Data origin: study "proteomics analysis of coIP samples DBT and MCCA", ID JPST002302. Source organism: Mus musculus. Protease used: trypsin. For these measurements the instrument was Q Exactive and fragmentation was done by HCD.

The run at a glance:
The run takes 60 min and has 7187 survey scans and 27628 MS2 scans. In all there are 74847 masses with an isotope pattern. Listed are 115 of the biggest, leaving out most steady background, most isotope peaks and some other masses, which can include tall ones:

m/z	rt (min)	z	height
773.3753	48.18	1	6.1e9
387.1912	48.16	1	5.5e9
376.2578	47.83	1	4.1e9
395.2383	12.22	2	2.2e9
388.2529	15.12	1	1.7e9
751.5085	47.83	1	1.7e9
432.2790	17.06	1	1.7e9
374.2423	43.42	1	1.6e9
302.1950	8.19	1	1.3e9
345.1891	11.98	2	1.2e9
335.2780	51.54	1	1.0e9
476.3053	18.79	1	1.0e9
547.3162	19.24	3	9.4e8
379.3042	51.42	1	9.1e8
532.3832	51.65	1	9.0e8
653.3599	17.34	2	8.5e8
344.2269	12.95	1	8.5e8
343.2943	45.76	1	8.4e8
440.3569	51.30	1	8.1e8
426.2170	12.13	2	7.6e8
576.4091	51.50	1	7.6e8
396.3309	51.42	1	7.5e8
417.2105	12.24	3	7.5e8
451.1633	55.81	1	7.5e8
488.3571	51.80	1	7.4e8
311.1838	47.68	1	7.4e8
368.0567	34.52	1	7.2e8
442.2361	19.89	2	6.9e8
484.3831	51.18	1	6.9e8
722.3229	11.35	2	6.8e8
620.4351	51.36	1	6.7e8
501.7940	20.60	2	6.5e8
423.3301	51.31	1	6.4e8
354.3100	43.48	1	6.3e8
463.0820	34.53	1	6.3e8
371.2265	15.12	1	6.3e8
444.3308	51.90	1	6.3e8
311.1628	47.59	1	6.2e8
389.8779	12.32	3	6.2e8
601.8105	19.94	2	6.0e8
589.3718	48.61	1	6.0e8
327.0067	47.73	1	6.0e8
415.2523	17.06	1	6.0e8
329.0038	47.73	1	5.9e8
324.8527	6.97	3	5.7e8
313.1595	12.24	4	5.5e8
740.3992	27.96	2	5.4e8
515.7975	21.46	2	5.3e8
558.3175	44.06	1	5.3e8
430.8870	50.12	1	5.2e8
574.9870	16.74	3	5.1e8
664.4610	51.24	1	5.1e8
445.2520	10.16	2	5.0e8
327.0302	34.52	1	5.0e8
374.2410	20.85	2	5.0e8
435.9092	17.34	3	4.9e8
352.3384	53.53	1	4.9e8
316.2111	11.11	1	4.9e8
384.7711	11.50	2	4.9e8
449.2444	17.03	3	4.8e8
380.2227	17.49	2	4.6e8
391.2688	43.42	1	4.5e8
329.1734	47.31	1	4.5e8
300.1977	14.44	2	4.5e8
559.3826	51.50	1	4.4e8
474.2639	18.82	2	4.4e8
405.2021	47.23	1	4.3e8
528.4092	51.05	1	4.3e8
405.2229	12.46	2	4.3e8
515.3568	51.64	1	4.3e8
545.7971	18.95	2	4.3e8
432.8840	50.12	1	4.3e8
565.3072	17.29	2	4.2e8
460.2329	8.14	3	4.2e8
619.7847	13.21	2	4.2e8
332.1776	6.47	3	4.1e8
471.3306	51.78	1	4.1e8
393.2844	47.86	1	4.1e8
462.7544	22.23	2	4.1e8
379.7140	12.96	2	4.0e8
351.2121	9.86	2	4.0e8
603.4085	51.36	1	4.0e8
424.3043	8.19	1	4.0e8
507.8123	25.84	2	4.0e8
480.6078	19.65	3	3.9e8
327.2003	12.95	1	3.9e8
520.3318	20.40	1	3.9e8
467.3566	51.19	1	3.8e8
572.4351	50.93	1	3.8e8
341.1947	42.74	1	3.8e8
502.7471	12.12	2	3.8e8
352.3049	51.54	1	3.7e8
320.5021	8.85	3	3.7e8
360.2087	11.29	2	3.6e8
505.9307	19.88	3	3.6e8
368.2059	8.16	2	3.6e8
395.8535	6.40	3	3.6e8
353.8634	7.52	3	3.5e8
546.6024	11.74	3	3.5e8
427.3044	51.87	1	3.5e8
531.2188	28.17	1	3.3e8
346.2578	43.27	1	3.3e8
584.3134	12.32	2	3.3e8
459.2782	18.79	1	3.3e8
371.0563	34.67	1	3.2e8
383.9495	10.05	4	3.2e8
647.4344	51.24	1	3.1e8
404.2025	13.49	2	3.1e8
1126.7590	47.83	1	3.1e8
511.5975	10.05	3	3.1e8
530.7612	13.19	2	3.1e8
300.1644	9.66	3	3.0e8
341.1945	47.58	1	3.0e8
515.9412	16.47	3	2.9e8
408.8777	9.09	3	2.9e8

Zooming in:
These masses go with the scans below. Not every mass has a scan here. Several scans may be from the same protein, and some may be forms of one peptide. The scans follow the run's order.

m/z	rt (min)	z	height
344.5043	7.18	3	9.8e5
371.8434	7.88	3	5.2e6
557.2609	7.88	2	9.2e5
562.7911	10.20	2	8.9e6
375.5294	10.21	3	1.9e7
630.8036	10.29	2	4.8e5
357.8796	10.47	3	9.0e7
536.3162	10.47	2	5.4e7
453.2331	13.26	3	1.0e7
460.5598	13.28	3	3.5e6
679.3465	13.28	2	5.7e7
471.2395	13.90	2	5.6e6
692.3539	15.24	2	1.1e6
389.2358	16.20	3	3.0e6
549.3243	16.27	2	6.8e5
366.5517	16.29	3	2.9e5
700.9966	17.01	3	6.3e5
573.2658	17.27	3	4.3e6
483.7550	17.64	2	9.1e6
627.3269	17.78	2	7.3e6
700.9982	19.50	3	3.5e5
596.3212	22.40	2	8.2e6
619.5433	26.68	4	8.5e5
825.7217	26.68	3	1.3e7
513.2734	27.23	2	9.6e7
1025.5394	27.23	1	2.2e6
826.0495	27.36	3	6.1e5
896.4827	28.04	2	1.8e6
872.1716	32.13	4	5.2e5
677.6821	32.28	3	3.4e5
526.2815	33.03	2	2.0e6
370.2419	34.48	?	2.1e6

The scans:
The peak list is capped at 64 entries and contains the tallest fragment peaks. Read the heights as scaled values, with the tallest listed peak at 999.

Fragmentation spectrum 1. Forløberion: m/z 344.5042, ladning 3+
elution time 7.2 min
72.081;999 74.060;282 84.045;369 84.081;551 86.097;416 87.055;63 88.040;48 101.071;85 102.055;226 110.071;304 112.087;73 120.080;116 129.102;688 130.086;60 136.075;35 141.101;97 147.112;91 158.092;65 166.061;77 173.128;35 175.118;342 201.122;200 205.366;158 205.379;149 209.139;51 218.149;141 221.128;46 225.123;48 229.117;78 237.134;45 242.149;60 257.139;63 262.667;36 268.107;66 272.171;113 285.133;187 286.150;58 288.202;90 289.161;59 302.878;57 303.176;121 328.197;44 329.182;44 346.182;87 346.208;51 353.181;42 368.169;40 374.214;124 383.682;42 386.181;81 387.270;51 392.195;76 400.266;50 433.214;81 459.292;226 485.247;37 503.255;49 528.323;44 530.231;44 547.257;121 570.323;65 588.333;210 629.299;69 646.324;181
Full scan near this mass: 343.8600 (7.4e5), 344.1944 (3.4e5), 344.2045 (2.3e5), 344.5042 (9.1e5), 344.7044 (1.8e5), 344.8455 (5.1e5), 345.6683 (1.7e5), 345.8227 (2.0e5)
Sequences that fit:
#1 TFHVNSGNR (99%)
Marked peaks: 72.081 [Imm-V], 74.060 [a1], 87.055 [Imm-N], 110.071 [Imm-H], 112.087 [Imm-R-NH3], 120.080 [Imm-F], 158.092 [y1-NH3], 175.118 [y1], 221.128 [a2], 289.161 [y2], 346.182 [y3], 368.169 [b3-H2O], 383.682 [y7-NH3^2], 386.181 [b3], 392.195 [y7^2], 433.214 [y4], 485.247 [b4], 530.231 [y5-NH3], 547.257 [y5], 629.299 [y6-NH3], 646.324 [y6]

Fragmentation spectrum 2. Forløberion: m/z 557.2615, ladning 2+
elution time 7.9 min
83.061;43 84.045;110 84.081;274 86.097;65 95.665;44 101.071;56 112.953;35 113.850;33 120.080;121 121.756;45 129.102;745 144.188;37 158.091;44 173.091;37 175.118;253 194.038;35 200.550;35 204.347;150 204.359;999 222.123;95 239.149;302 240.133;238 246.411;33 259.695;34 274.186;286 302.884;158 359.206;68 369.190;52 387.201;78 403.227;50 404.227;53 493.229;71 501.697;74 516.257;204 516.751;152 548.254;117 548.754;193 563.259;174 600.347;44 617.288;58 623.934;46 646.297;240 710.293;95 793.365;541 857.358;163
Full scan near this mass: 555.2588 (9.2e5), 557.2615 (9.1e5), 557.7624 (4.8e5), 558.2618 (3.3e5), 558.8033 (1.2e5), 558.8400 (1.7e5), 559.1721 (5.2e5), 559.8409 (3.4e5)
Sequences that fit:
#1 QKFM(ox)C(cam)EVR (99%)
Marked peaks: 84.045 [Imm-E-H2O], 84.081 [Imm-K-NH3], 101.071 [a1], 120.080 [Imm-F], 158.091 [y1-NH3], 175.118 [y1], 239.149 [b2-H2O], 240.133 [b2-NH3], 274.186 [y2], 387.201 [b3-NH3], 403.227 [y3], 404.227 [b3], 493.229 [y7^2], 548.254 [p-H2O^2], 563.259 [y4], 646.297 [y5-CH4SO], 710.293 [y5], 793.365 [y6-CH4SO], 857.358 [y6]

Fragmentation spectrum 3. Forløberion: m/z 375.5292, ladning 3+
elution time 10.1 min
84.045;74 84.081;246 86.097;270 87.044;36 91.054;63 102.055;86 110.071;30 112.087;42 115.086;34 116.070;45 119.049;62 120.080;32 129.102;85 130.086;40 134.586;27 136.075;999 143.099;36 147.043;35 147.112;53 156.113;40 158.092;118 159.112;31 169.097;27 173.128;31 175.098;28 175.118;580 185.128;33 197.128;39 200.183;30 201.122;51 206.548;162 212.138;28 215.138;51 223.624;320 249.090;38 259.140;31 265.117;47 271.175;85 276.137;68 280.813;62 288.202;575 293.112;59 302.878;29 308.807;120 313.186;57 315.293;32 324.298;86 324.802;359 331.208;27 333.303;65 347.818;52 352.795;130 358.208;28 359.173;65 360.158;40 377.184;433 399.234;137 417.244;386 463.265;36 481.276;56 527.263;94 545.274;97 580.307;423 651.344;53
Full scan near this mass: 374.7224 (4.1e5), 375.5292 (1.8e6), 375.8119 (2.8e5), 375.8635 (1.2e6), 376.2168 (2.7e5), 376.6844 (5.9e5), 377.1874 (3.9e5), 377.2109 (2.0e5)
Sequences that fit:
#1 KM(ox)TPAYEIR (99%)
Marked peaks: 84.045 [Imm-E-H2O], 84.081 [Imm-K-NH3], 86.097 [Imm-L/I], 102.055 [Imm-E], 112.087 [Imm-R-NH3], 136.075 [Imm-Y], 158.092 [y1-NH3], 169.097 [internal PA], 175.118 [y1], 212.138 [b2-CH4SO], 249.090 [internal M(ox)T], 265.117 [internal YE-CO], 271.175 [y2-NH3], 276.137 [b2], 288.202 [y2], 293.112 [internal YE], 313.186 [b3-CH4SO], 359.173 [b3-H2O], 360.158 [b3-NH3], 377.184 [b3], 399.234 [y3-H2O], 417.244 [y3], 481.276 [b5-CH4SO], 527.263 [b5-H2O], 545.274 [b5], 580.307 [y4], 651.344 [y5]

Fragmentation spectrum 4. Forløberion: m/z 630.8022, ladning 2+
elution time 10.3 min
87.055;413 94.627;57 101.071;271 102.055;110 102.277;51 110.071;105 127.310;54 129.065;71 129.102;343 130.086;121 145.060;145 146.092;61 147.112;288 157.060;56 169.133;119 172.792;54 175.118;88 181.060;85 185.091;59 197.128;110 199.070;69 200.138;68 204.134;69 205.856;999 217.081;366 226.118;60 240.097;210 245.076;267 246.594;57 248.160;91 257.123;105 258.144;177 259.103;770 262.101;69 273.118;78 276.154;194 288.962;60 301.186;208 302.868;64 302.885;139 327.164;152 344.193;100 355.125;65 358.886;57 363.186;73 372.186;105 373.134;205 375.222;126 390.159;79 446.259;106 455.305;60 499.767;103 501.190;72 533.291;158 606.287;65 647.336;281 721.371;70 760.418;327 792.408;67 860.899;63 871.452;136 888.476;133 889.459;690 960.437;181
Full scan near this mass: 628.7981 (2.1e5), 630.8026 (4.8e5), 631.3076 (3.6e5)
Sequences that fit:
#1 DEQQINSAVEK (90%)
Marked peaks: 87.055 [Imm-N], 101.071 [Imm-Q], 102.055 [Imm-E], 129.102 [y1-H2O], 130.086 [y1-NH3], 147.112 [y1], 217.081 [a2], 245.076 [b2], 258.144 [y2-H2O], 273.118 [internal NSA], 276.154 [y2], 355.125 [b3-H2O], 372.186 [internal NSAV], 373.134 [b3], 375.222 [y3], 446.259 [y4], 499.767 [y9-H2O^2], 501.190 [b4], 533.291 [y5], 647.336 [y6], 760.418 [y7], 871.452 [y8-NH3], 888.476 [y8]

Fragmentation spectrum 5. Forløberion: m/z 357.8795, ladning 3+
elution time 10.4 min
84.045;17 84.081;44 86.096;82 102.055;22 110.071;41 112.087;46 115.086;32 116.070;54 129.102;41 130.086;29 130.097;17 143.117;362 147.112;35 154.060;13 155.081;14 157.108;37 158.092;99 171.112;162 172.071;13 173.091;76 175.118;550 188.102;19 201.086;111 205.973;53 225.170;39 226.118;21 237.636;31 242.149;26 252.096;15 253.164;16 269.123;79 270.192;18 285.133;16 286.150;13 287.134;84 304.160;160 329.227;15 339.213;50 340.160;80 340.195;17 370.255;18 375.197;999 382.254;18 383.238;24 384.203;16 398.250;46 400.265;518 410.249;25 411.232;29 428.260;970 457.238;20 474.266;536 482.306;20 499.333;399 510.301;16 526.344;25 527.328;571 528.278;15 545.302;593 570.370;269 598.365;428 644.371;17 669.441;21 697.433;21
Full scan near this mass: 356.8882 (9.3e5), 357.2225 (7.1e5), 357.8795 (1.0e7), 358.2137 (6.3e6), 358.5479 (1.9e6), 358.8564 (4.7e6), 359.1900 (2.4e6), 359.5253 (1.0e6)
Sequences that fit:
#1 RISAVAVAER (99%)
Marked peaks: 84.045 [Imm-E-H2O], 86.096 [Imm-L/I], 102.055 [Imm-E], 112.087 [Imm-R-NH3], 143.117 [internal AV-CO], 157.108 [y1-H2O], 158.092 [y1-NH3], 171.112 [internal AV], 173.091 [internal AE-CO], 175.118 [y1], 188.102 [y3^2], 201.086 [internal AE], 237.636 [y4^2], 242.149 [internal AVA], 253.164 [b2-NH3], 270.192 [b2], 286.150 [y2-H2O], 287.134 [y2-NH3], 304.160 [y2], 329.227 [a3], 339.213 [b3-H2O], 340.195 [b3-NH3], 375.197 [y3], 400.265 [a4], 410.249 [b4-H2O], 411.232 [b4-NH3], 428.260 [b4], 457.238 [y4-NH3], 474.266 [y4], 499.333 [a5], 510.301 [b5-NH3], 527.328 [b5], 528.278 [y5-NH3], 545.302 [y5], 570.370 [a6], 598.365 [b6], 644.371 [y6], 669.441 [a7], 697.433 [b7]

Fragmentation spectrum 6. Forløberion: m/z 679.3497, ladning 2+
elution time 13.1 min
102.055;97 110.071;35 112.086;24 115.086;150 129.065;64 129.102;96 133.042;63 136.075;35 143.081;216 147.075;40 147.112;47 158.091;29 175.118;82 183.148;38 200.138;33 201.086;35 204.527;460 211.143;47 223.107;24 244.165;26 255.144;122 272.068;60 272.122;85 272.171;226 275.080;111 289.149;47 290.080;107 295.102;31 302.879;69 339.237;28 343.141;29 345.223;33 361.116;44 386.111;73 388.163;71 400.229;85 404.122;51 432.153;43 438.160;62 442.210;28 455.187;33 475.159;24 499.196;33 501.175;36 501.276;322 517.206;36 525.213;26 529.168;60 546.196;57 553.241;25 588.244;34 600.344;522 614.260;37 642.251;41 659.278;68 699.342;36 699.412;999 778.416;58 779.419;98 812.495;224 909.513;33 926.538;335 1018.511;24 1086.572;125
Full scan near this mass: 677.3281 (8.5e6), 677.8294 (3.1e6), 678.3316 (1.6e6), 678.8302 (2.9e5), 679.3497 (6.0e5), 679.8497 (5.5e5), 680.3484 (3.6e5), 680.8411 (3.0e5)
Sequences that fit:
#1 AAEC(cam)NIVVTQPR (99%)
Marked peaks: 102.055 [Imm-E], 112.086 [Imm-R-NH3], 115.086 [a2], 133.042 [Imm-C(cam)], 143.081 [b2], 158.091 [y1-NH3], 175.118 [y1], 201.086 [internal AE], 255.144 [y2-NH3], 272.068 [internal EC(cam)-H2O], 272.122 [b3], 272.171 [y2], 275.080 [internal C(cam)N], 290.080 [internal EC(cam)], 361.116 [internal AEC(cam)], 386.111 [internal EC(cam)N-H2O], 388.163 [internal C(cam)NI], 400.229 [y3], 404.122 [internal EC(cam)N], 432.153 [b4], 475.159 [internal AEC(cam)N], 501.276 [y4], 517.206 [internal EC(cam)NI], 529.168 [b5-NH3], 546.196 [b5], 600.344 [y5], 642.251 [b6-NH3], 659.278 [b6], 699.412 [y6], 812.495 [y7], 909.513 [y8-NH3], 926.538 [y8], 1086.572 [y9]

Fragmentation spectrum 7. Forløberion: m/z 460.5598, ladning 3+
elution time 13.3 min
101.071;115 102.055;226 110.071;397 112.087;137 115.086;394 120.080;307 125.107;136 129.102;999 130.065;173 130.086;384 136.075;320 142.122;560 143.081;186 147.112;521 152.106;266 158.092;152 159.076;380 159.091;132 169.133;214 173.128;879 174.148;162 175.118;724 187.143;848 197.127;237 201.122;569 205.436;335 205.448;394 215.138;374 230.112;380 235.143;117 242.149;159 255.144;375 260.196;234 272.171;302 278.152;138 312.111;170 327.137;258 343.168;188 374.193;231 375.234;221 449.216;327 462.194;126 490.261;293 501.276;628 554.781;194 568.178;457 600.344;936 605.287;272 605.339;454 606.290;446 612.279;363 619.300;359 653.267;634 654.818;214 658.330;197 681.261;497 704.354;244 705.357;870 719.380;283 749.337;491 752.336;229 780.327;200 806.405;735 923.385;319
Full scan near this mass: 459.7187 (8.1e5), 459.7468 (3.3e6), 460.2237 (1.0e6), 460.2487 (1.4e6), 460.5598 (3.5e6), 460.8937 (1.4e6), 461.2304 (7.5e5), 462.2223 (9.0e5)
Compared with scan 6, the neutral mass is about 21.97 Da heavier. Shared peaks include that scan's b2, y1, y2, y4 and y5. Moved by the same mass: scan 6's b5 to 568.178, b6 to 681.261.
Sequences that fit:
#1 AAEC(cam)NIVVTQPR with a sodium ion in place of a proton (+21.982 Da); the site is not settled (90%)
Marked peaks: 101.071 [Imm-Q], 112.087 [Imm-R-NH3], 115.086 [a2], 143.081 [b2], 158.092 [y1-NH3], 175.118 [y1], 255.144 [y2-NH3], 272.171 [y2], 501.276 [y4], 568.178 [b5], 600.344 [y5], 619.300 [y10^2], 653.267 [a6], 654.818 [y11^2], 681.261 [b6], 752.336 [a7], 780.327 [b7]

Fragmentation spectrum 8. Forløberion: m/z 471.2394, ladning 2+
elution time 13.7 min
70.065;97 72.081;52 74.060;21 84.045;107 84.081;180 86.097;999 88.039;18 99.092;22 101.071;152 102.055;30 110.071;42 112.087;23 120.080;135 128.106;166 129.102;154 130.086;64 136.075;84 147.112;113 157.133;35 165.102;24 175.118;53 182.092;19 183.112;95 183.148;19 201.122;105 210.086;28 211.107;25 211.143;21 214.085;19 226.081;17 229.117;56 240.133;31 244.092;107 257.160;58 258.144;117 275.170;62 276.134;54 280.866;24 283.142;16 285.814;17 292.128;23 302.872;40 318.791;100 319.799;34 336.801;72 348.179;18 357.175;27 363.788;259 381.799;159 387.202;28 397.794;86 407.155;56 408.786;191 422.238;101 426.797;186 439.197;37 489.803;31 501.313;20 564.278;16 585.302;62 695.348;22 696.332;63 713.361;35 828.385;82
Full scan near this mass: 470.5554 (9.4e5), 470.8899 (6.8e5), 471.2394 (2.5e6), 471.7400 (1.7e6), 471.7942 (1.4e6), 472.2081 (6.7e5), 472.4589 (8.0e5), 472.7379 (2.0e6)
Sequences that fit:
#1 LN(deam)QYFQK (99%)
Marked peaks: 84.045 [Imm-Q-NH3], 84.081 [Imm-K-NH3], 86.097 [Imm-L/I], 101.071 [Imm-Q], 120.080 [Imm-F], 129.102 [y1-H2O], 130.086 [y1-NH3], 136.075 [Imm-Y], 147.112 [y1], 201.122 [a2], 211.107 [b2-H2O], 229.117 [b2], 244.092 [internal N(deam)Q], 257.160 [y2-H2O], 258.144 [y2-NH3], 275.170 [y2], 276.134 [internal FQ], 292.128 [internal QY], 357.175 [b3], 407.155 [internal N(deam)QY], 422.238 [y3], 439.197 [internal QYF], 585.302 [y4], 696.332 [y5-NH3], 713.361 [y5], 828.385 [y6]

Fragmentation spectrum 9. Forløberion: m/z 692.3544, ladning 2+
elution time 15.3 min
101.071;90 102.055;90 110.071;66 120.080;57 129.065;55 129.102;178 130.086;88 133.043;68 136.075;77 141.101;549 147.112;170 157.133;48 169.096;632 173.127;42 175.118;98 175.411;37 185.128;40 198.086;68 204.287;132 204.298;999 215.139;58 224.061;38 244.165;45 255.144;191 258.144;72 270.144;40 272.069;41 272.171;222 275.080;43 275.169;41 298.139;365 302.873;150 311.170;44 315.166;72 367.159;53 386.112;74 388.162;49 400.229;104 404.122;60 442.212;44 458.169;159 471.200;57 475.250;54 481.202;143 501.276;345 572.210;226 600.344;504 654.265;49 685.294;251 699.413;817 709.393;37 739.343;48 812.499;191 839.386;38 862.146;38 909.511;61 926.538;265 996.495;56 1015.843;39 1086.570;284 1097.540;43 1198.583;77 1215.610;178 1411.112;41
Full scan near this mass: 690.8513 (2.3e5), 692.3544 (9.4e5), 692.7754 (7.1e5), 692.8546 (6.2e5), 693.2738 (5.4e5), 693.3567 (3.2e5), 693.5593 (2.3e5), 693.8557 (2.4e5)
Against scan 6, this peptide measures about 26.01 Da heavier. Recurring here: scan 6's y2, y3, y4, y5, y6, y7, y8 and y9. Moved by the same mass: that scan's b2 to 169.096, b3 to 298.139, b4 to 458.169, b5 to 572.210, b6 to 685.294.
Sequences that fit:
#1 (+26)-AAEC(cam)NIVVTQPR (90%)
Marked peaks: 101.071 [Imm-Q], 102.055 [Imm-E], 133.043 [Imm-C(cam)], 141.101 [a2], 169.096 [b2], 175.118 [y1], 255.144 [y2-NH3], 270.144 [a3], 272.171 [y2], 275.080 [internal C(cam)N], 298.139 [b3], 386.112 [internal EC(cam)N-H2O], 388.162 [internal C(cam)NI], 400.229 [y3], 404.122 [internal EC(cam)N], 458.169 [b4], 501.276 [y4], 572.210 [b5], 600.344 [y5], 685.294 [b6], 699.413 [y6], 812.499 [y7], 909.511 [y8-NH3], 926.538 [y8], 1086.570 [y9], 1198.583 [y10-NH3], 1215.610 [y10]

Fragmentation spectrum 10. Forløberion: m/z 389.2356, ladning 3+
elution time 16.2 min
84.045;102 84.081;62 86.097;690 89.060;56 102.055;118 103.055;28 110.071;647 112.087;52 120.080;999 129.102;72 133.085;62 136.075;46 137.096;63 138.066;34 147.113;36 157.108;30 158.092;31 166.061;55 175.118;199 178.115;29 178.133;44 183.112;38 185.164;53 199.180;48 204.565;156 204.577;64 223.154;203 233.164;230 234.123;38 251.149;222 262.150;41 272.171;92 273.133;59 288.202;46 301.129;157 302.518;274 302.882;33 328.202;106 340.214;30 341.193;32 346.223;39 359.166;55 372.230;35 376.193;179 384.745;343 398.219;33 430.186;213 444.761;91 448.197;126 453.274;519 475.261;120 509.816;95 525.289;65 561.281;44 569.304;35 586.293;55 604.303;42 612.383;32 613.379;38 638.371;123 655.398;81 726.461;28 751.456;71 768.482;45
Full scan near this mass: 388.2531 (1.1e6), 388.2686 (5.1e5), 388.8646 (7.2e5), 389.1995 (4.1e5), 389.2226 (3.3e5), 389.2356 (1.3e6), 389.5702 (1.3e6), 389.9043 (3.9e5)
Sequences that fit:
#1 FLHLLNRPR (99%)
Marked peaks: 86.097 [Imm-L/I], 110.071 [Imm-H], 112.087 [Imm-R-NH3], 120.080 [Imm-F], 157.108 [y1-H2O], 158.092 [y1-NH3], 175.118 [y1], 223.154 [internal LH-CO], 233.164 [a2], 251.149 [internal LH], 272.171 [y2], 302.518 [y7^3], 328.202 [y5^2], 340.214 [y8^3], 384.745 [y6^2], 398.219 [b3], 444.761 [y7-NH3^2], 453.274 [y7^2], 509.816 [y8^2], 525.289 [y4-NH3], 638.371 [y5-NH3], 655.398 [y5], 751.456 [y6-NH3], 768.482 [y6]

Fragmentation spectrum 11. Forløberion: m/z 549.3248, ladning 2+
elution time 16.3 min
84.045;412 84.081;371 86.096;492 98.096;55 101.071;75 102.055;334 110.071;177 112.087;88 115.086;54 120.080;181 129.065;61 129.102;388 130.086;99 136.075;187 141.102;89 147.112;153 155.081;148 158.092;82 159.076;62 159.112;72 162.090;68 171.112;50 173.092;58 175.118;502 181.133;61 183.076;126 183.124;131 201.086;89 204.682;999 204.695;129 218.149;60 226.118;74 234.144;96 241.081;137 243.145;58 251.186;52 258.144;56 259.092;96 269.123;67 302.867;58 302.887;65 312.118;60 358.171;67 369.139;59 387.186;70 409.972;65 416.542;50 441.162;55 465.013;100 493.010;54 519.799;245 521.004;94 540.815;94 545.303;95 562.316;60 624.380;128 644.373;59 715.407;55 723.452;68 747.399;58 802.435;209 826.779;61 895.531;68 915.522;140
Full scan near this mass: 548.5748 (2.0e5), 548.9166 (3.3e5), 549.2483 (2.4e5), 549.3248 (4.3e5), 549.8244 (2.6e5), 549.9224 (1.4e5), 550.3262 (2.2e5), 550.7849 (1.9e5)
Compared with scan 5, the neutral mass is about 26.02 Da heavier. Shared peaks include that scan's y1, y5 and y6. Shifted by that mass: scan 5's b6 to 624.380, b7 to 723.452.
Sequences that fit:
#1 (+26)-RISAVAVAER (85%)
Marked peaks: 84.045 [Imm-E-H2O], 86.096 [Imm-L/I], 102.055 [Imm-E], 112.087 [Imm-R-NH3], 158.092 [y1-NH3], 175.118 [y1], 183.124 [b1], 258.144 [internal SAV], 358.171 [y3-NH3], 540.815 [p-NH3^2], 545.303 [y5], 624.380 [b6], 644.373 [y6], 715.407 [y7], 723.452 [b7], 802.435 [y8], 915.522 [y9]

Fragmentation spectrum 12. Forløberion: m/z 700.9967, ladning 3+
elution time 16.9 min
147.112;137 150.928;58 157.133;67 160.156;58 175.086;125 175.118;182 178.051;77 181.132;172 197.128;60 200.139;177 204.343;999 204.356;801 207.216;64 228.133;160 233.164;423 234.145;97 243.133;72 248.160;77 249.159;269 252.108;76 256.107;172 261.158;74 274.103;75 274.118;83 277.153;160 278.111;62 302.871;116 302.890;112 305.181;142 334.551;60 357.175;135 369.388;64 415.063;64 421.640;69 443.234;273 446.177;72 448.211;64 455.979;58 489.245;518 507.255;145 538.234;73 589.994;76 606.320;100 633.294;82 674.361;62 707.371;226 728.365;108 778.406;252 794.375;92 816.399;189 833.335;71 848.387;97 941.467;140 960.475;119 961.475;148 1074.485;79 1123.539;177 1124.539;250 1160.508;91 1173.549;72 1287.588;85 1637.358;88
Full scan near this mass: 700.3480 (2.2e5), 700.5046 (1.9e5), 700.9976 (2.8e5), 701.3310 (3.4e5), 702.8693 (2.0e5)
Sequences that fit:
#1 LFTAHNNM(ox)TNYATVW(ox)ASK (90%)
Marked peaks: 147.112 [y1], 233.164 [a2], 234.145 [y2], 261.158 [b2], 305.181 [y3], 489.245 [y4-H2O], 507.255 [y4], 606.320 [y5], 707.371 [y6], 778.406 [y7], 941.467 [y8], 1160.508 [b10]

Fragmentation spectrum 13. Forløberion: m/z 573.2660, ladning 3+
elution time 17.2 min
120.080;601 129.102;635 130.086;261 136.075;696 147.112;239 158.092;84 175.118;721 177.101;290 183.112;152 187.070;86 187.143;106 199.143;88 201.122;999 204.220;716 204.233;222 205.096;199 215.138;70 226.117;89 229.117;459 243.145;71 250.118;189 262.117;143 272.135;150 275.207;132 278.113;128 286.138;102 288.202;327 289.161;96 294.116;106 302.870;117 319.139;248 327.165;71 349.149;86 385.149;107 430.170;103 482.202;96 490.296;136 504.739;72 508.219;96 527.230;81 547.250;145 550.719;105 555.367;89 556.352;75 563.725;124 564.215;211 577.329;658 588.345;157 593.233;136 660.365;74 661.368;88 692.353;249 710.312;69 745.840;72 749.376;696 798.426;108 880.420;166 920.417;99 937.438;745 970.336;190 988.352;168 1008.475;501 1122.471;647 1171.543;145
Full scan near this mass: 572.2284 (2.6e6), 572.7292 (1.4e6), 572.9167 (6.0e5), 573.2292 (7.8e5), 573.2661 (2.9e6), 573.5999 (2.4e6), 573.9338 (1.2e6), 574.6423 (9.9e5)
Sequences that fit:
#1 VEGFNYAGMGN(deam)STNKK (99%)
Marked peaks: 120.080 [Imm-F], 129.102 [y1-H2O], 130.086 [y1-NH3], 136.075 [Imm-Y], 147.112 [y1], 177.101 [internal GF-CO], 187.070 [internal EG], 201.122 [a2], 205.096 [internal GF], 229.117 [b2], 243.145 [internal NK], 250.118 [internal NY-CO], 262.117 [internal FN], 275.207 [y2], 278.113 [internal NY], 286.138 [b3], 319.139 [internal GFN], 349.149 [internal NYA], 482.202 [internal GFNY], 490.296 [y4], 504.739 [y10^2], 547.250 [b5], 577.329 [y5], 692.353 [y6], 710.312 [b6], 749.376 [y7], 880.420 [y8], 920.417 [y9-NH3], 937.438 [y9], 1008.475 [y10], 1171.543 [y11]

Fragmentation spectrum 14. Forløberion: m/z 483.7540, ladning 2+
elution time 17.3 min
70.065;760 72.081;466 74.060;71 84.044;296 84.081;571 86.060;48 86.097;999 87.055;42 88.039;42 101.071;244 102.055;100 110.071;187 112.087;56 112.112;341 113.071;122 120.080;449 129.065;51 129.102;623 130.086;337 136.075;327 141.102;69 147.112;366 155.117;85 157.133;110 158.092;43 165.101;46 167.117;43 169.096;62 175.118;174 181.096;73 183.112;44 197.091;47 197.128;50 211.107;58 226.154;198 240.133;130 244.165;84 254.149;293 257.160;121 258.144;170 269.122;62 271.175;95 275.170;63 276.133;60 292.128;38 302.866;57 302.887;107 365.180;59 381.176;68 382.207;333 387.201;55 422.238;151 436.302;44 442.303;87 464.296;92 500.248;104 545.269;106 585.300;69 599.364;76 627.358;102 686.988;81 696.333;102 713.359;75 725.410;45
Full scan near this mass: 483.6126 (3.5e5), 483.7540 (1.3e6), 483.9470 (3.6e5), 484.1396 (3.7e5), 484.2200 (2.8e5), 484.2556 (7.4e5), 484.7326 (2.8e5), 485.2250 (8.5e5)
Against scan 8, the neutral mass is about 25.03 Da heavier. Shared peaks include that scan's y1, y2, y3, y4 and y5. Moved by the same mass: that scan's b2 to 254.149, b3 to 382.207.
Sequences that fit:
#1 (+26)-LNQYFQK (90%)
Marked peaks: 84.044 [Imm-Q-NH3], 84.081 [Imm-K-NH3], 86.097 [Imm-L/I], 87.055 [Imm-N], 101.071 [Imm-Q], 112.112 [a1], 120.080 [Imm-F], 129.102 [y1-H2O], 130.086 [y1-NH3], 136.075 [Imm-Y], 147.112 [y1], 226.154 [a2], 254.149 [b2], 257.160 [y2-H2O], 258.144 [y2-NH3], 275.170 [y2], 276.133 [internal FQ], 292.128 [internal QY], 365.180 [b3-NH3], 382.207 [b3], 422.238 [y3], 545.269 [b4], 585.300 [y4], 696.333 [y5-NH3], 713.359 [y5]

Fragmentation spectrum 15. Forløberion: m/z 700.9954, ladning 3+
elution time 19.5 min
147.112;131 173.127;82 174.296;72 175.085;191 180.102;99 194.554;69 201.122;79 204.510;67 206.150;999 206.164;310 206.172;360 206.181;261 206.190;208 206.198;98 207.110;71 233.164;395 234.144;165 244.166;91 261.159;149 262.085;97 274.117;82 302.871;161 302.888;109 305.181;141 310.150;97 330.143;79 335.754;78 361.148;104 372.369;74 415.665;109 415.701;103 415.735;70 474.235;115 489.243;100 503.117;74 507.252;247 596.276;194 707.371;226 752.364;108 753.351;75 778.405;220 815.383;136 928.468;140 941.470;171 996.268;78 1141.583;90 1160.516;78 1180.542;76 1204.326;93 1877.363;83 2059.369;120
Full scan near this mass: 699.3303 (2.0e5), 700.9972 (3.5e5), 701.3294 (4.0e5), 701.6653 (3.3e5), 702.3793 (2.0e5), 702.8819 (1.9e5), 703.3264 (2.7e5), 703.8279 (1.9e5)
Sequences that fit:
#1 LFTAHNNM(ox)TNYATVW(ox)ASK (40%)
Marked peaks: 147.112 [y1], 233.164 [a2], 234.144 [y2], 261.159 [b2], 305.181 [y3], 310.150 [internal TAH], 361.148 [internal W(ox)AS], 474.235 [internal ATVW(ox)], 489.243 [y4-H2O], 507.252 [y4], 707.371 [y6], 778.405 [y7], 941.470 [y8], 1160.516 [b10]

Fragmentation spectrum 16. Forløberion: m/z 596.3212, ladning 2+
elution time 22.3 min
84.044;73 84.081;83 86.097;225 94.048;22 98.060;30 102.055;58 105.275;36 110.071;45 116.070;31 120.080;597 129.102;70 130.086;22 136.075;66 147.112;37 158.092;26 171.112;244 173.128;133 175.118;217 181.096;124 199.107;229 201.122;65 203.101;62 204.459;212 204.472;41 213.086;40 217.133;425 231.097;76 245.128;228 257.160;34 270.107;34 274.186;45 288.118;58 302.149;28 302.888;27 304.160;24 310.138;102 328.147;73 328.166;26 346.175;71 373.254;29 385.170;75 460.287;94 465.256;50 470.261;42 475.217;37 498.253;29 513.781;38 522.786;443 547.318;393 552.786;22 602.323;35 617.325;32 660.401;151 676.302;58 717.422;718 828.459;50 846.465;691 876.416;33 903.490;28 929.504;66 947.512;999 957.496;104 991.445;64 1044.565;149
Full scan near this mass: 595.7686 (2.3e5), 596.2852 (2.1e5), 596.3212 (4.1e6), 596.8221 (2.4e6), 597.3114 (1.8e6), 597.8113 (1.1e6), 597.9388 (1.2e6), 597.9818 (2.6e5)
Sequences that fit:
#1 FPTEGLSSVVR (99%)
Marked peaks: 84.044 [Imm-E-H2O], 86.097 [Imm-L/I], 102.055 [Imm-E], 120.080 [Imm-F], 158.092 [y1-NH3], 171.112 [internal GL], 173.128 [internal LS-CO], 175.118 [y1], 181.096 [internal PT-H2O], 199.107 [internal PT], 201.122 [internal LS], 203.101 [internal TE-CO], 213.086 [internal TE-H2O], 217.133 [a2], 231.097 [internal TE], 245.128 [b2], 257.160 [y2-NH3], 270.107 [internal TEG-H2O], 274.186 [y2], 288.118 [internal TEG], 310.138 [internal PTE-H2O], 328.147 [internal PTE], 328.166 [b3-H2O], 346.175 [b3], 373.254 [y3], 385.170 [internal PTEG], 460.287 [y4], 465.256 [y9-H2O^2], 475.217 [b4], 498.253 [internal PTEGL], 513.781 [y10-H2O^2], 522.786 [y10^2], 547.318 [y5], 660.401 [y6], 717.422 [y7], 828.459 [y8-H2O], 846.465 [y8], 929.504 [y9-H2O], 947.512 [y9], 1044.565 [y10]

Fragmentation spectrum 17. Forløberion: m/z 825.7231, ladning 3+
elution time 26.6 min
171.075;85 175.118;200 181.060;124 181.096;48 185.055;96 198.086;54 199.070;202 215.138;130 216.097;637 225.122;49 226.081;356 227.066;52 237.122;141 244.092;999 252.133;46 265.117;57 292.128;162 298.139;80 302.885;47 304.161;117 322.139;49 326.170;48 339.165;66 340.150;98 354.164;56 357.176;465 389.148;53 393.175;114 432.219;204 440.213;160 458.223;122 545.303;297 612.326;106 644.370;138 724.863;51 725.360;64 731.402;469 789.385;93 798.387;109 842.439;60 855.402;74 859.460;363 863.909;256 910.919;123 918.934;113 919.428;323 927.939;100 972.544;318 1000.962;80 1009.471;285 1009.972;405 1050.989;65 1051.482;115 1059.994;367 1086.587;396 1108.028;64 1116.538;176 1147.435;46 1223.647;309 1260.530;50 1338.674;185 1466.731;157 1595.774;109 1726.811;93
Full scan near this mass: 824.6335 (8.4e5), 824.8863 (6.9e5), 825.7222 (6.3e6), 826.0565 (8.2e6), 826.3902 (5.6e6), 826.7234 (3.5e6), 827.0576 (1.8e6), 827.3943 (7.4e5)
Sequences that fit:
#1 NELTYQMEQDHNLQSVLQER (99%)
Marked peaks: 175.118 [y1], 215.138 [internal LT], 216.097 [a2], 226.081 [b2-H2O], 227.066 [b2-NH3], 237.122 [internal TY-CO], 244.092 [b2], 265.117 [internal TY], 292.128 [internal YQ], 304.161 [y2], 339.165 [b3-H2O], 340.150 [b3-NH3], 357.176 [b3], 389.148 [internal QME], 393.175 [internal TYQ], 432.219 [y3], 440.213 [b4-H2O], 458.223 [b4], 545.303 [y4], 612.326 [y10^2], 644.370 [y5], 724.863 [y12-H2O^2], 725.360 [y12-NH3^2], 731.402 [y6], 789.385 [y13-H2O^2], 798.387 [y13^2], 842.439 [y7-NH3], 855.402 [y14-NH3^2], 859.460 [y7], 863.909 [y14^2], 918.934 [y15-H2O^2], 919.428 [y15-NH3^2], 927.939 [y15^2], 972.544 [y8], 1000.962 [y16-NH3^2], 1009.471 [y16^2], 1009.972 [y16^2 M+1], 1050.989 [y17-H2O^2], 1051.482 [y17-NH3^2], 1059.994 [y17^2], 1086.587 [y9], 1108.028 [y18-NH3^2], 1116.538 [y18^2], 1223.647 [y10], 1338.674 [y11], 1466.731 [y12], 1595.774 [y13], 1726.811 [y14]

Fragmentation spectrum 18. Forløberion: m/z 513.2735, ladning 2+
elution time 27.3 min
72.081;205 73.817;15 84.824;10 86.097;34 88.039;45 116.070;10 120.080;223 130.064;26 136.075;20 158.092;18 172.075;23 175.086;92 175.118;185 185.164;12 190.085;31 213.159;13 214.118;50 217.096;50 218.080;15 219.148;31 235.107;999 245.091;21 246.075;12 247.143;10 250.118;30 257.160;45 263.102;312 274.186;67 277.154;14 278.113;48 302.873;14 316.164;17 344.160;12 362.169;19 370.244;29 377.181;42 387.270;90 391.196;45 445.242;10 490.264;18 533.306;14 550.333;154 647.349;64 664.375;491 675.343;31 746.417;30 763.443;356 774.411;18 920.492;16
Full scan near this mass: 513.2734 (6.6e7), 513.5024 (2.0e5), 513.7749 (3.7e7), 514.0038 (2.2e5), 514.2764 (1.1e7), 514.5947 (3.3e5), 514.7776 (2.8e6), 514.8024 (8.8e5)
Sequences that fit:
#1 DFVNYLVR (99%)
Marked peaks: 72.081 [Imm-V], 86.097 [Imm-L/I], 88.039 [a1], 120.080 [Imm-F], 136.075 [Imm-Y], 158.092 [y1-NH3], 175.118 [y1], 185.164 [internal LV-CO], 213.159 [internal LV], 214.118 [internal VN], 219.148 [internal FV-CO], 235.107 [a2], 245.091 [b2-H2O], 247.143 [internal FV], 250.118 [internal NY-CO], 257.160 [y2-NH3], 263.102 [b2], 274.186 [y2], 277.154 [internal YL], 278.113 [internal NY], 344.160 [b3-H2O], 362.169 [b3], 370.244 [y3-NH3], 377.181 [internal VNY], 387.270 [y3], 391.196 [internal NYL], 490.264 [internal VNYL], 533.306 [y4-NH3], 550.333 [y4], 647.349 [y5-NH3], 664.375 [y5], 746.417 [y6-NH3], 763.443 [y6]

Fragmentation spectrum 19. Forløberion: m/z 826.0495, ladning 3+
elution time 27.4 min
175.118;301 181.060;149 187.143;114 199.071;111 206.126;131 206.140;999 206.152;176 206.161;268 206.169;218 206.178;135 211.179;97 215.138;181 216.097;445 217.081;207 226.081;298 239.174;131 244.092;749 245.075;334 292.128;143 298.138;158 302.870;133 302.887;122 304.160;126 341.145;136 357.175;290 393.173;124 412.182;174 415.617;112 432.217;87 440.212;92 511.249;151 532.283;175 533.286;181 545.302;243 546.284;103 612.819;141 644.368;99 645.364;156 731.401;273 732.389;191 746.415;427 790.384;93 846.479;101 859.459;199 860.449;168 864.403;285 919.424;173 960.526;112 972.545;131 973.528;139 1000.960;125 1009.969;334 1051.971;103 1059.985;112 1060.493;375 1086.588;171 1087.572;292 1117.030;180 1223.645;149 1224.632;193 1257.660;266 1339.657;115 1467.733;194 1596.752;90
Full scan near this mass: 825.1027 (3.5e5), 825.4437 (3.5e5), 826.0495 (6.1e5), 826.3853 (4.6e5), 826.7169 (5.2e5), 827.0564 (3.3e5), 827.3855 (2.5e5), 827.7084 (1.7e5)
Against scan 17, the neutral mass is about 0.98 Da heavier. The peaks in common include that scan's y1, y2, y3, y4, y5, y6, y7 and y8. Moved by the same mass, divided by the ion's charge: scan 17's y9 to 1087.572, y10 to 1224.632, y10^2 to 612.819, y11 to 1339.657, y13 to 1596.752.
Sequences that fit:
#1 NELTYQMEQDHN(deam)LQSVLQER (65%)
#2 NELTYQMEQDHNLQ(deam)SVLQER (30%)
The peaks do not settle the modification site.
Marked peaks for the first candidate: 175.118 [y1], 187.143 [internal LT-CO], 215.138 [internal LT], 216.097 [a2], 226.081 [b2-H2O], 244.092 [b2], 292.128 [internal YQ], 304.160 [y2], 357.175 [b3], 393.173 [internal TYQ], 432.217 [y3], 440.212 [b4-H2O], 545.302 [y4], 612.819 [y10^2], 644.368 [y5], 731.401 [y6], 859.459 [y7], 864.403 [y14^2], 919.424 [y15-H2O^2], 972.545 [y8], 1000.960 [y16-H2O^2], 1009.969 [y16^2], 1051.971 [y17-NH3^2], 1060.493 [y17^2], 1087.572 [y9], 1117.030 [y18^2], 1224.632 [y10], 1339.657 [y11], 1596.752 [y13]

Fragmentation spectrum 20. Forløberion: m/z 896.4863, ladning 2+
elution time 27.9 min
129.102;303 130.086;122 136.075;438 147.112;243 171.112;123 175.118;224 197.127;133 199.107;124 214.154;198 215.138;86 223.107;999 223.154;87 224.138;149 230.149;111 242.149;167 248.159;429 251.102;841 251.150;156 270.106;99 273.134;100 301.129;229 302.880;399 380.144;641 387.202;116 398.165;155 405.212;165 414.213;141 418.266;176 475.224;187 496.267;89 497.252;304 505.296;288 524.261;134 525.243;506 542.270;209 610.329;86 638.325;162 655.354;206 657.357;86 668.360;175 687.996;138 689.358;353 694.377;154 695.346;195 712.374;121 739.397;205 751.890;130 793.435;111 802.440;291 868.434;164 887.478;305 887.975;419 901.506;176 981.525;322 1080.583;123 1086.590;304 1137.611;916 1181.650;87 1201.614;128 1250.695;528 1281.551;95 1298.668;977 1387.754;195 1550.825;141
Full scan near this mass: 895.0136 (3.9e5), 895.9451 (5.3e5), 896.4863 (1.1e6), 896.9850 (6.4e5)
Sequences that fit:
#1 QLYHLGVIEAYSGLTK (99%)
Marked peaks: 129.102 [y1-H2O], 130.086 [y1-NH3], 136.075 [Imm-Y], 147.112 [y1], 171.112 [internal LG], 197.127 [internal LT-H2O], 214.154 [a2], 215.138 [internal LT], 223.107 [internal YS-CO], 223.154 [internal HL-CO], 224.138 [b2-H2O], 230.149 [y2-H2O], 242.149 [b2], 248.159 [y2], 251.102 [internal YS], 251.150 [internal HL], 273.134 [internal YH-CO], 301.129 [internal YH], 387.202 [b3-H2O], 405.212 [b3], 414.213 [internal LYH], 418.266 [y4], 505.296 [y5], 524.261 [b4-H2O], 525.243 [b4-NH3], 542.270 [b4], 638.325 [b5-NH3], 655.354 [b5], 668.360 [y6], 694.377 [y13^2], 695.346 [b6-NH3], 712.374 [b6], 739.397 [y7], 793.435 [b7-H2O], 868.434 [y8], 887.478 [p-H2O^2], 887.975 [p-NH3^2], 981.525 [y9], 1080.583 [y10], 1137.611 [y11], 1250.695 [y12], 1387.754 [y13], 1550.825 [y14]

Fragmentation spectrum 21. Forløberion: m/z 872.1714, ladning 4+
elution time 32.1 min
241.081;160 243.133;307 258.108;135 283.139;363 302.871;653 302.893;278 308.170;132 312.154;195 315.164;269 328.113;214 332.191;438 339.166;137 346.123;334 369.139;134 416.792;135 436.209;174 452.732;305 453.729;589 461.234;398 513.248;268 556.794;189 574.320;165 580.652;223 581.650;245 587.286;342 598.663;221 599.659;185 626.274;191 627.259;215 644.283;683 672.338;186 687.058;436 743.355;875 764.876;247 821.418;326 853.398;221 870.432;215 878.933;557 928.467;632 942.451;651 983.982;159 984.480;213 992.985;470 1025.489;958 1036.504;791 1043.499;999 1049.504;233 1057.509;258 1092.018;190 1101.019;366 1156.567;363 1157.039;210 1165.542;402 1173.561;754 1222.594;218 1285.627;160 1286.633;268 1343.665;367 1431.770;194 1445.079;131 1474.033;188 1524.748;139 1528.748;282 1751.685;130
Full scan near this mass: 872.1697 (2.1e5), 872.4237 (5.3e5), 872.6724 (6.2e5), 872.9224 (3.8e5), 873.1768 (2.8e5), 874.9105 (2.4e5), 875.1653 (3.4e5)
Sequences that fit:
#1 KEEQEVQATLESEEVDLNAGLHGNW(kyn)TLENAK (85%)
Marked peaks: 243.133 [internal LE], 258.108 [internal EQ], 308.170 [internal GLH], 315.164 [y3-NH3], 328.113 [internal ESE-H2O], 332.191 [y3], 346.123 [internal ESE], 436.209 [b7^2], 461.234 [y4], 513.248 [b9-H2O^2], 574.320 [y5], 587.286 [y10^2], 626.274 [b5-H2O], 627.259 [b5-NH3], 644.283 [b5], 672.338 [y12^2], 743.355 [b6], 764.876 [y14^2], 821.418 [y15^2], 853.398 [b7-H2O], 878.933 [y16^2], 928.467 [y17^2], 942.451 [b8], 983.982 [y18-H2O^2], 984.480 [y18-NH3^2], 992.985 [y18^2], 1025.489 [b9-H2O], 1036.504 [y9], 1043.499 [b9], 1057.509 [y19^2], 1101.019 [y20^2], 1156.567 [b10], 1165.542 [y21^2], 1173.561 [y10], 1285.627 [b11], 1286.633 [y11], 1343.665 [y12], 1528.748 [y14]

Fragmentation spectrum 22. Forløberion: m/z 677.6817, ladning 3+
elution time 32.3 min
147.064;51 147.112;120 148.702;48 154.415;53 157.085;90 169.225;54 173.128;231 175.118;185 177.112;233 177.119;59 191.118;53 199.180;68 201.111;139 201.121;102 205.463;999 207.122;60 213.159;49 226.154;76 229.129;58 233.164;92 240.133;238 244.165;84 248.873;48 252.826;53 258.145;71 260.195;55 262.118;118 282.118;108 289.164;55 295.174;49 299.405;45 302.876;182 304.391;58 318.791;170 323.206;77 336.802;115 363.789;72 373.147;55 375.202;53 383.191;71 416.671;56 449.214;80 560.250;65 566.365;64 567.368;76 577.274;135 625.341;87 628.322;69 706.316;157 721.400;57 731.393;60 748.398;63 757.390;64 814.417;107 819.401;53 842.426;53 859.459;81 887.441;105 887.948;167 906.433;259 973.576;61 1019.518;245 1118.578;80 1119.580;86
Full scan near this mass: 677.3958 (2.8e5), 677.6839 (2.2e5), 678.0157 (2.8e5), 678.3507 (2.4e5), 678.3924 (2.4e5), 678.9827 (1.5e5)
Sequences that fit:
#1 GSIFNLGSHVLSLEQGNMK (99%)
Marked peaks: 147.112 [y1], 240.133 [b3-H2O], 258.145 [b3], 282.118 [internal GSH], 375.202 [internal IFN], 449.214 [y4], 560.250 [y5-NH3], 577.274 [y5], 628.322 [y11^2], 706.316 [y6], 819.401 [y7], 887.441 [y16^2], 887.948 [y16^2 M+1], 906.433 [y8], 1019.518 [y9], 1118.578 [y10], 1119.580 [y10 M+1]

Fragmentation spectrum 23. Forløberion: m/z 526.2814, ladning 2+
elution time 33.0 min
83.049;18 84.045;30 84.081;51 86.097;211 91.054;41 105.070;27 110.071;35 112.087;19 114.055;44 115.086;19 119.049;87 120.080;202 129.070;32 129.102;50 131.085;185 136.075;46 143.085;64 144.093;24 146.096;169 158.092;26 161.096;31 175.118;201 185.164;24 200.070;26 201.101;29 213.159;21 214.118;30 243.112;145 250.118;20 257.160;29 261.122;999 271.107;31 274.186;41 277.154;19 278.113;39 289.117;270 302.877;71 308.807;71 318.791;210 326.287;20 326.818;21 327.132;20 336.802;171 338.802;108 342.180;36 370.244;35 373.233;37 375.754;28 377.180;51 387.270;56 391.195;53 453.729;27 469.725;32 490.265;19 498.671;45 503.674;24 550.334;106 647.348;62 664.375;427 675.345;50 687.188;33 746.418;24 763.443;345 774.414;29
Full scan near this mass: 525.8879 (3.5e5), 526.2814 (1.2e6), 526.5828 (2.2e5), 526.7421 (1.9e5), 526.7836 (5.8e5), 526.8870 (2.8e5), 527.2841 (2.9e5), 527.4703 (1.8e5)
Relative to scan 18, the neutral mass is about 26.02 Da heavier. Shared peaks include that scan's y1, y2, y3, y4, y5 and y6. Moved by the same mass: that scan's b2 to 289.117.
Sequences that fit:
#1 (+26)-DFVNYLVR (85%)
Marked peaks: 86.097 [Imm-L/I], 112.087 [Imm-R-NH3], 114.055 [a1], 120.080 [Imm-F], 136.075 [Imm-Y], 158.092 [y1-NH3], 175.118 [y1], 185.164 [internal LV-CO], 213.159 [internal LV], 214.118 [internal VN], 250.118 [internal NY-CO], 257.160 [y2-NH3], 261.122 [a2], 271.107 [b2-H2O], 274.186 [y2], 277.154 [internal YL], 278.113 [internal NY], 289.117 [b2], 370.244 [y3-NH3], 377.180 [internal VNY], 387.270 [y3], 391.195 [internal NYL], 490.265 [internal VNYL], 550.334 [y4], 647.348 [y5-NH3], 664.375 [y5], 746.418 [y6-NH3], 763.443 [y6]

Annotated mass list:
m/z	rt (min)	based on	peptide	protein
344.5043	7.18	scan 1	TFHVNSGNR	Pzp
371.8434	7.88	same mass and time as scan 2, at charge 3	QKFM(ox)C(cam)EVR	Dhx9
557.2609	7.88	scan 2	QKFM(ox)C(cam)EVR	Dhx9
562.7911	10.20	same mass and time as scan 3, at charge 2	KM(ox)TPAYEIR	Dhx9
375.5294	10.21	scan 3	KM(ox)TPAYEIR	Dhx9
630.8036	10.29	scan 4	DEQQINSAVEK	Hsdl2
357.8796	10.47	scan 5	RISAVAVAER	Dhx9
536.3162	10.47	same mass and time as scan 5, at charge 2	RISAVAVAER	Dhx9
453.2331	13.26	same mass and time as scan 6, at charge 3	AAEC(cam)NIVVTQPR	Dhx9
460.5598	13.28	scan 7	AAEC(cam)NIVVTQPR, carrying a sodium ion in place of a proton (+21.982 Da) at an undetermined site	Dhx9
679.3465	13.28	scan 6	AAEC(cam)NIVVTQPR	Dhx9
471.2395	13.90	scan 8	LN(deam)QYFQK	Dhx9
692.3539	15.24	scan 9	(+26)-AAEC(cam)NIVVTQPR	Dhx9
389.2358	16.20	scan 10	FLHLLNRPR	Vwa8
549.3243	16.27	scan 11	(+26)-RISAVAVAER	Dhx9
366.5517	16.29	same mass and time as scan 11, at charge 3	(+26)-RISAVAVAER	Dhx9
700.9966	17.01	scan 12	LFTAHNNM(ox)TNYATVW(ox)ASK	Dhx9
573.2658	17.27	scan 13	VEGFNYAGMGN(deam)STNKK	Dhx9
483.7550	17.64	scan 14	(+26)-LNQYFQK	Dhx9
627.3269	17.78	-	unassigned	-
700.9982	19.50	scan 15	LFTAHNNM(ox)TNYATVW(ox)ASK (only a guess)	Dhx9, if the peptide is right
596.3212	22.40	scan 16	FPTEGLSSVVR	Vwa8
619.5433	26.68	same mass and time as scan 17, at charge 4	NELTYQMEQDHNLQSVLQER	Dhx9
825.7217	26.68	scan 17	NELTYQMEQDHNLQSVLQER	Dhx9
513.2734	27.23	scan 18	DFVNYLVR	Dhx9
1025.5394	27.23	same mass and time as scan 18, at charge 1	DFVNYLVR	Dhx9
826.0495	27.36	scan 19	NELTYQMEQDHN(deam)LQSVLQER (site uncertain)	Dhx9
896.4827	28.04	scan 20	QLYHLGVIEAYSGLTK	Dhx9
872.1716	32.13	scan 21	KEEQEVQATLESEEVDLNAGLHGNW(kyn)TLENAK	Dhx9
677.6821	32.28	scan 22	GSIFNLGSHVLSLEQGNMK	Pzp
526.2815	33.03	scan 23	(+26)-DFVNYLVR	Dhx9
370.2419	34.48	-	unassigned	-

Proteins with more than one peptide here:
- Scans 1 and 22: 2 peptides of Pregnancy zone protein (Pzp, Q61838). These scans cover residues 502-520 and 1307-1315 of its 1495 residues.
- Scans 2, 3, 5, 6, 7, 8, 9, 11, 12, 13, 14, 17, 18, 19, 20, 21 and 23: 11 peptides of ATP-dependent RNA helicase A (Dhx9, O70133). These scans cover residues 16-24, 32-55, 64-71, 154-184, 187-193, 251-266, 368-387, 437-458 and 740-757 of its 1380 residues. Scan 15 may belong here too.
- Scans 10 and 16: 2 peptides of von Willebrand factor A domain-containing protein 8 (Vwa8, Q8CC88). These scans cover residues 793-801 and 989-999 of its 1905 residues.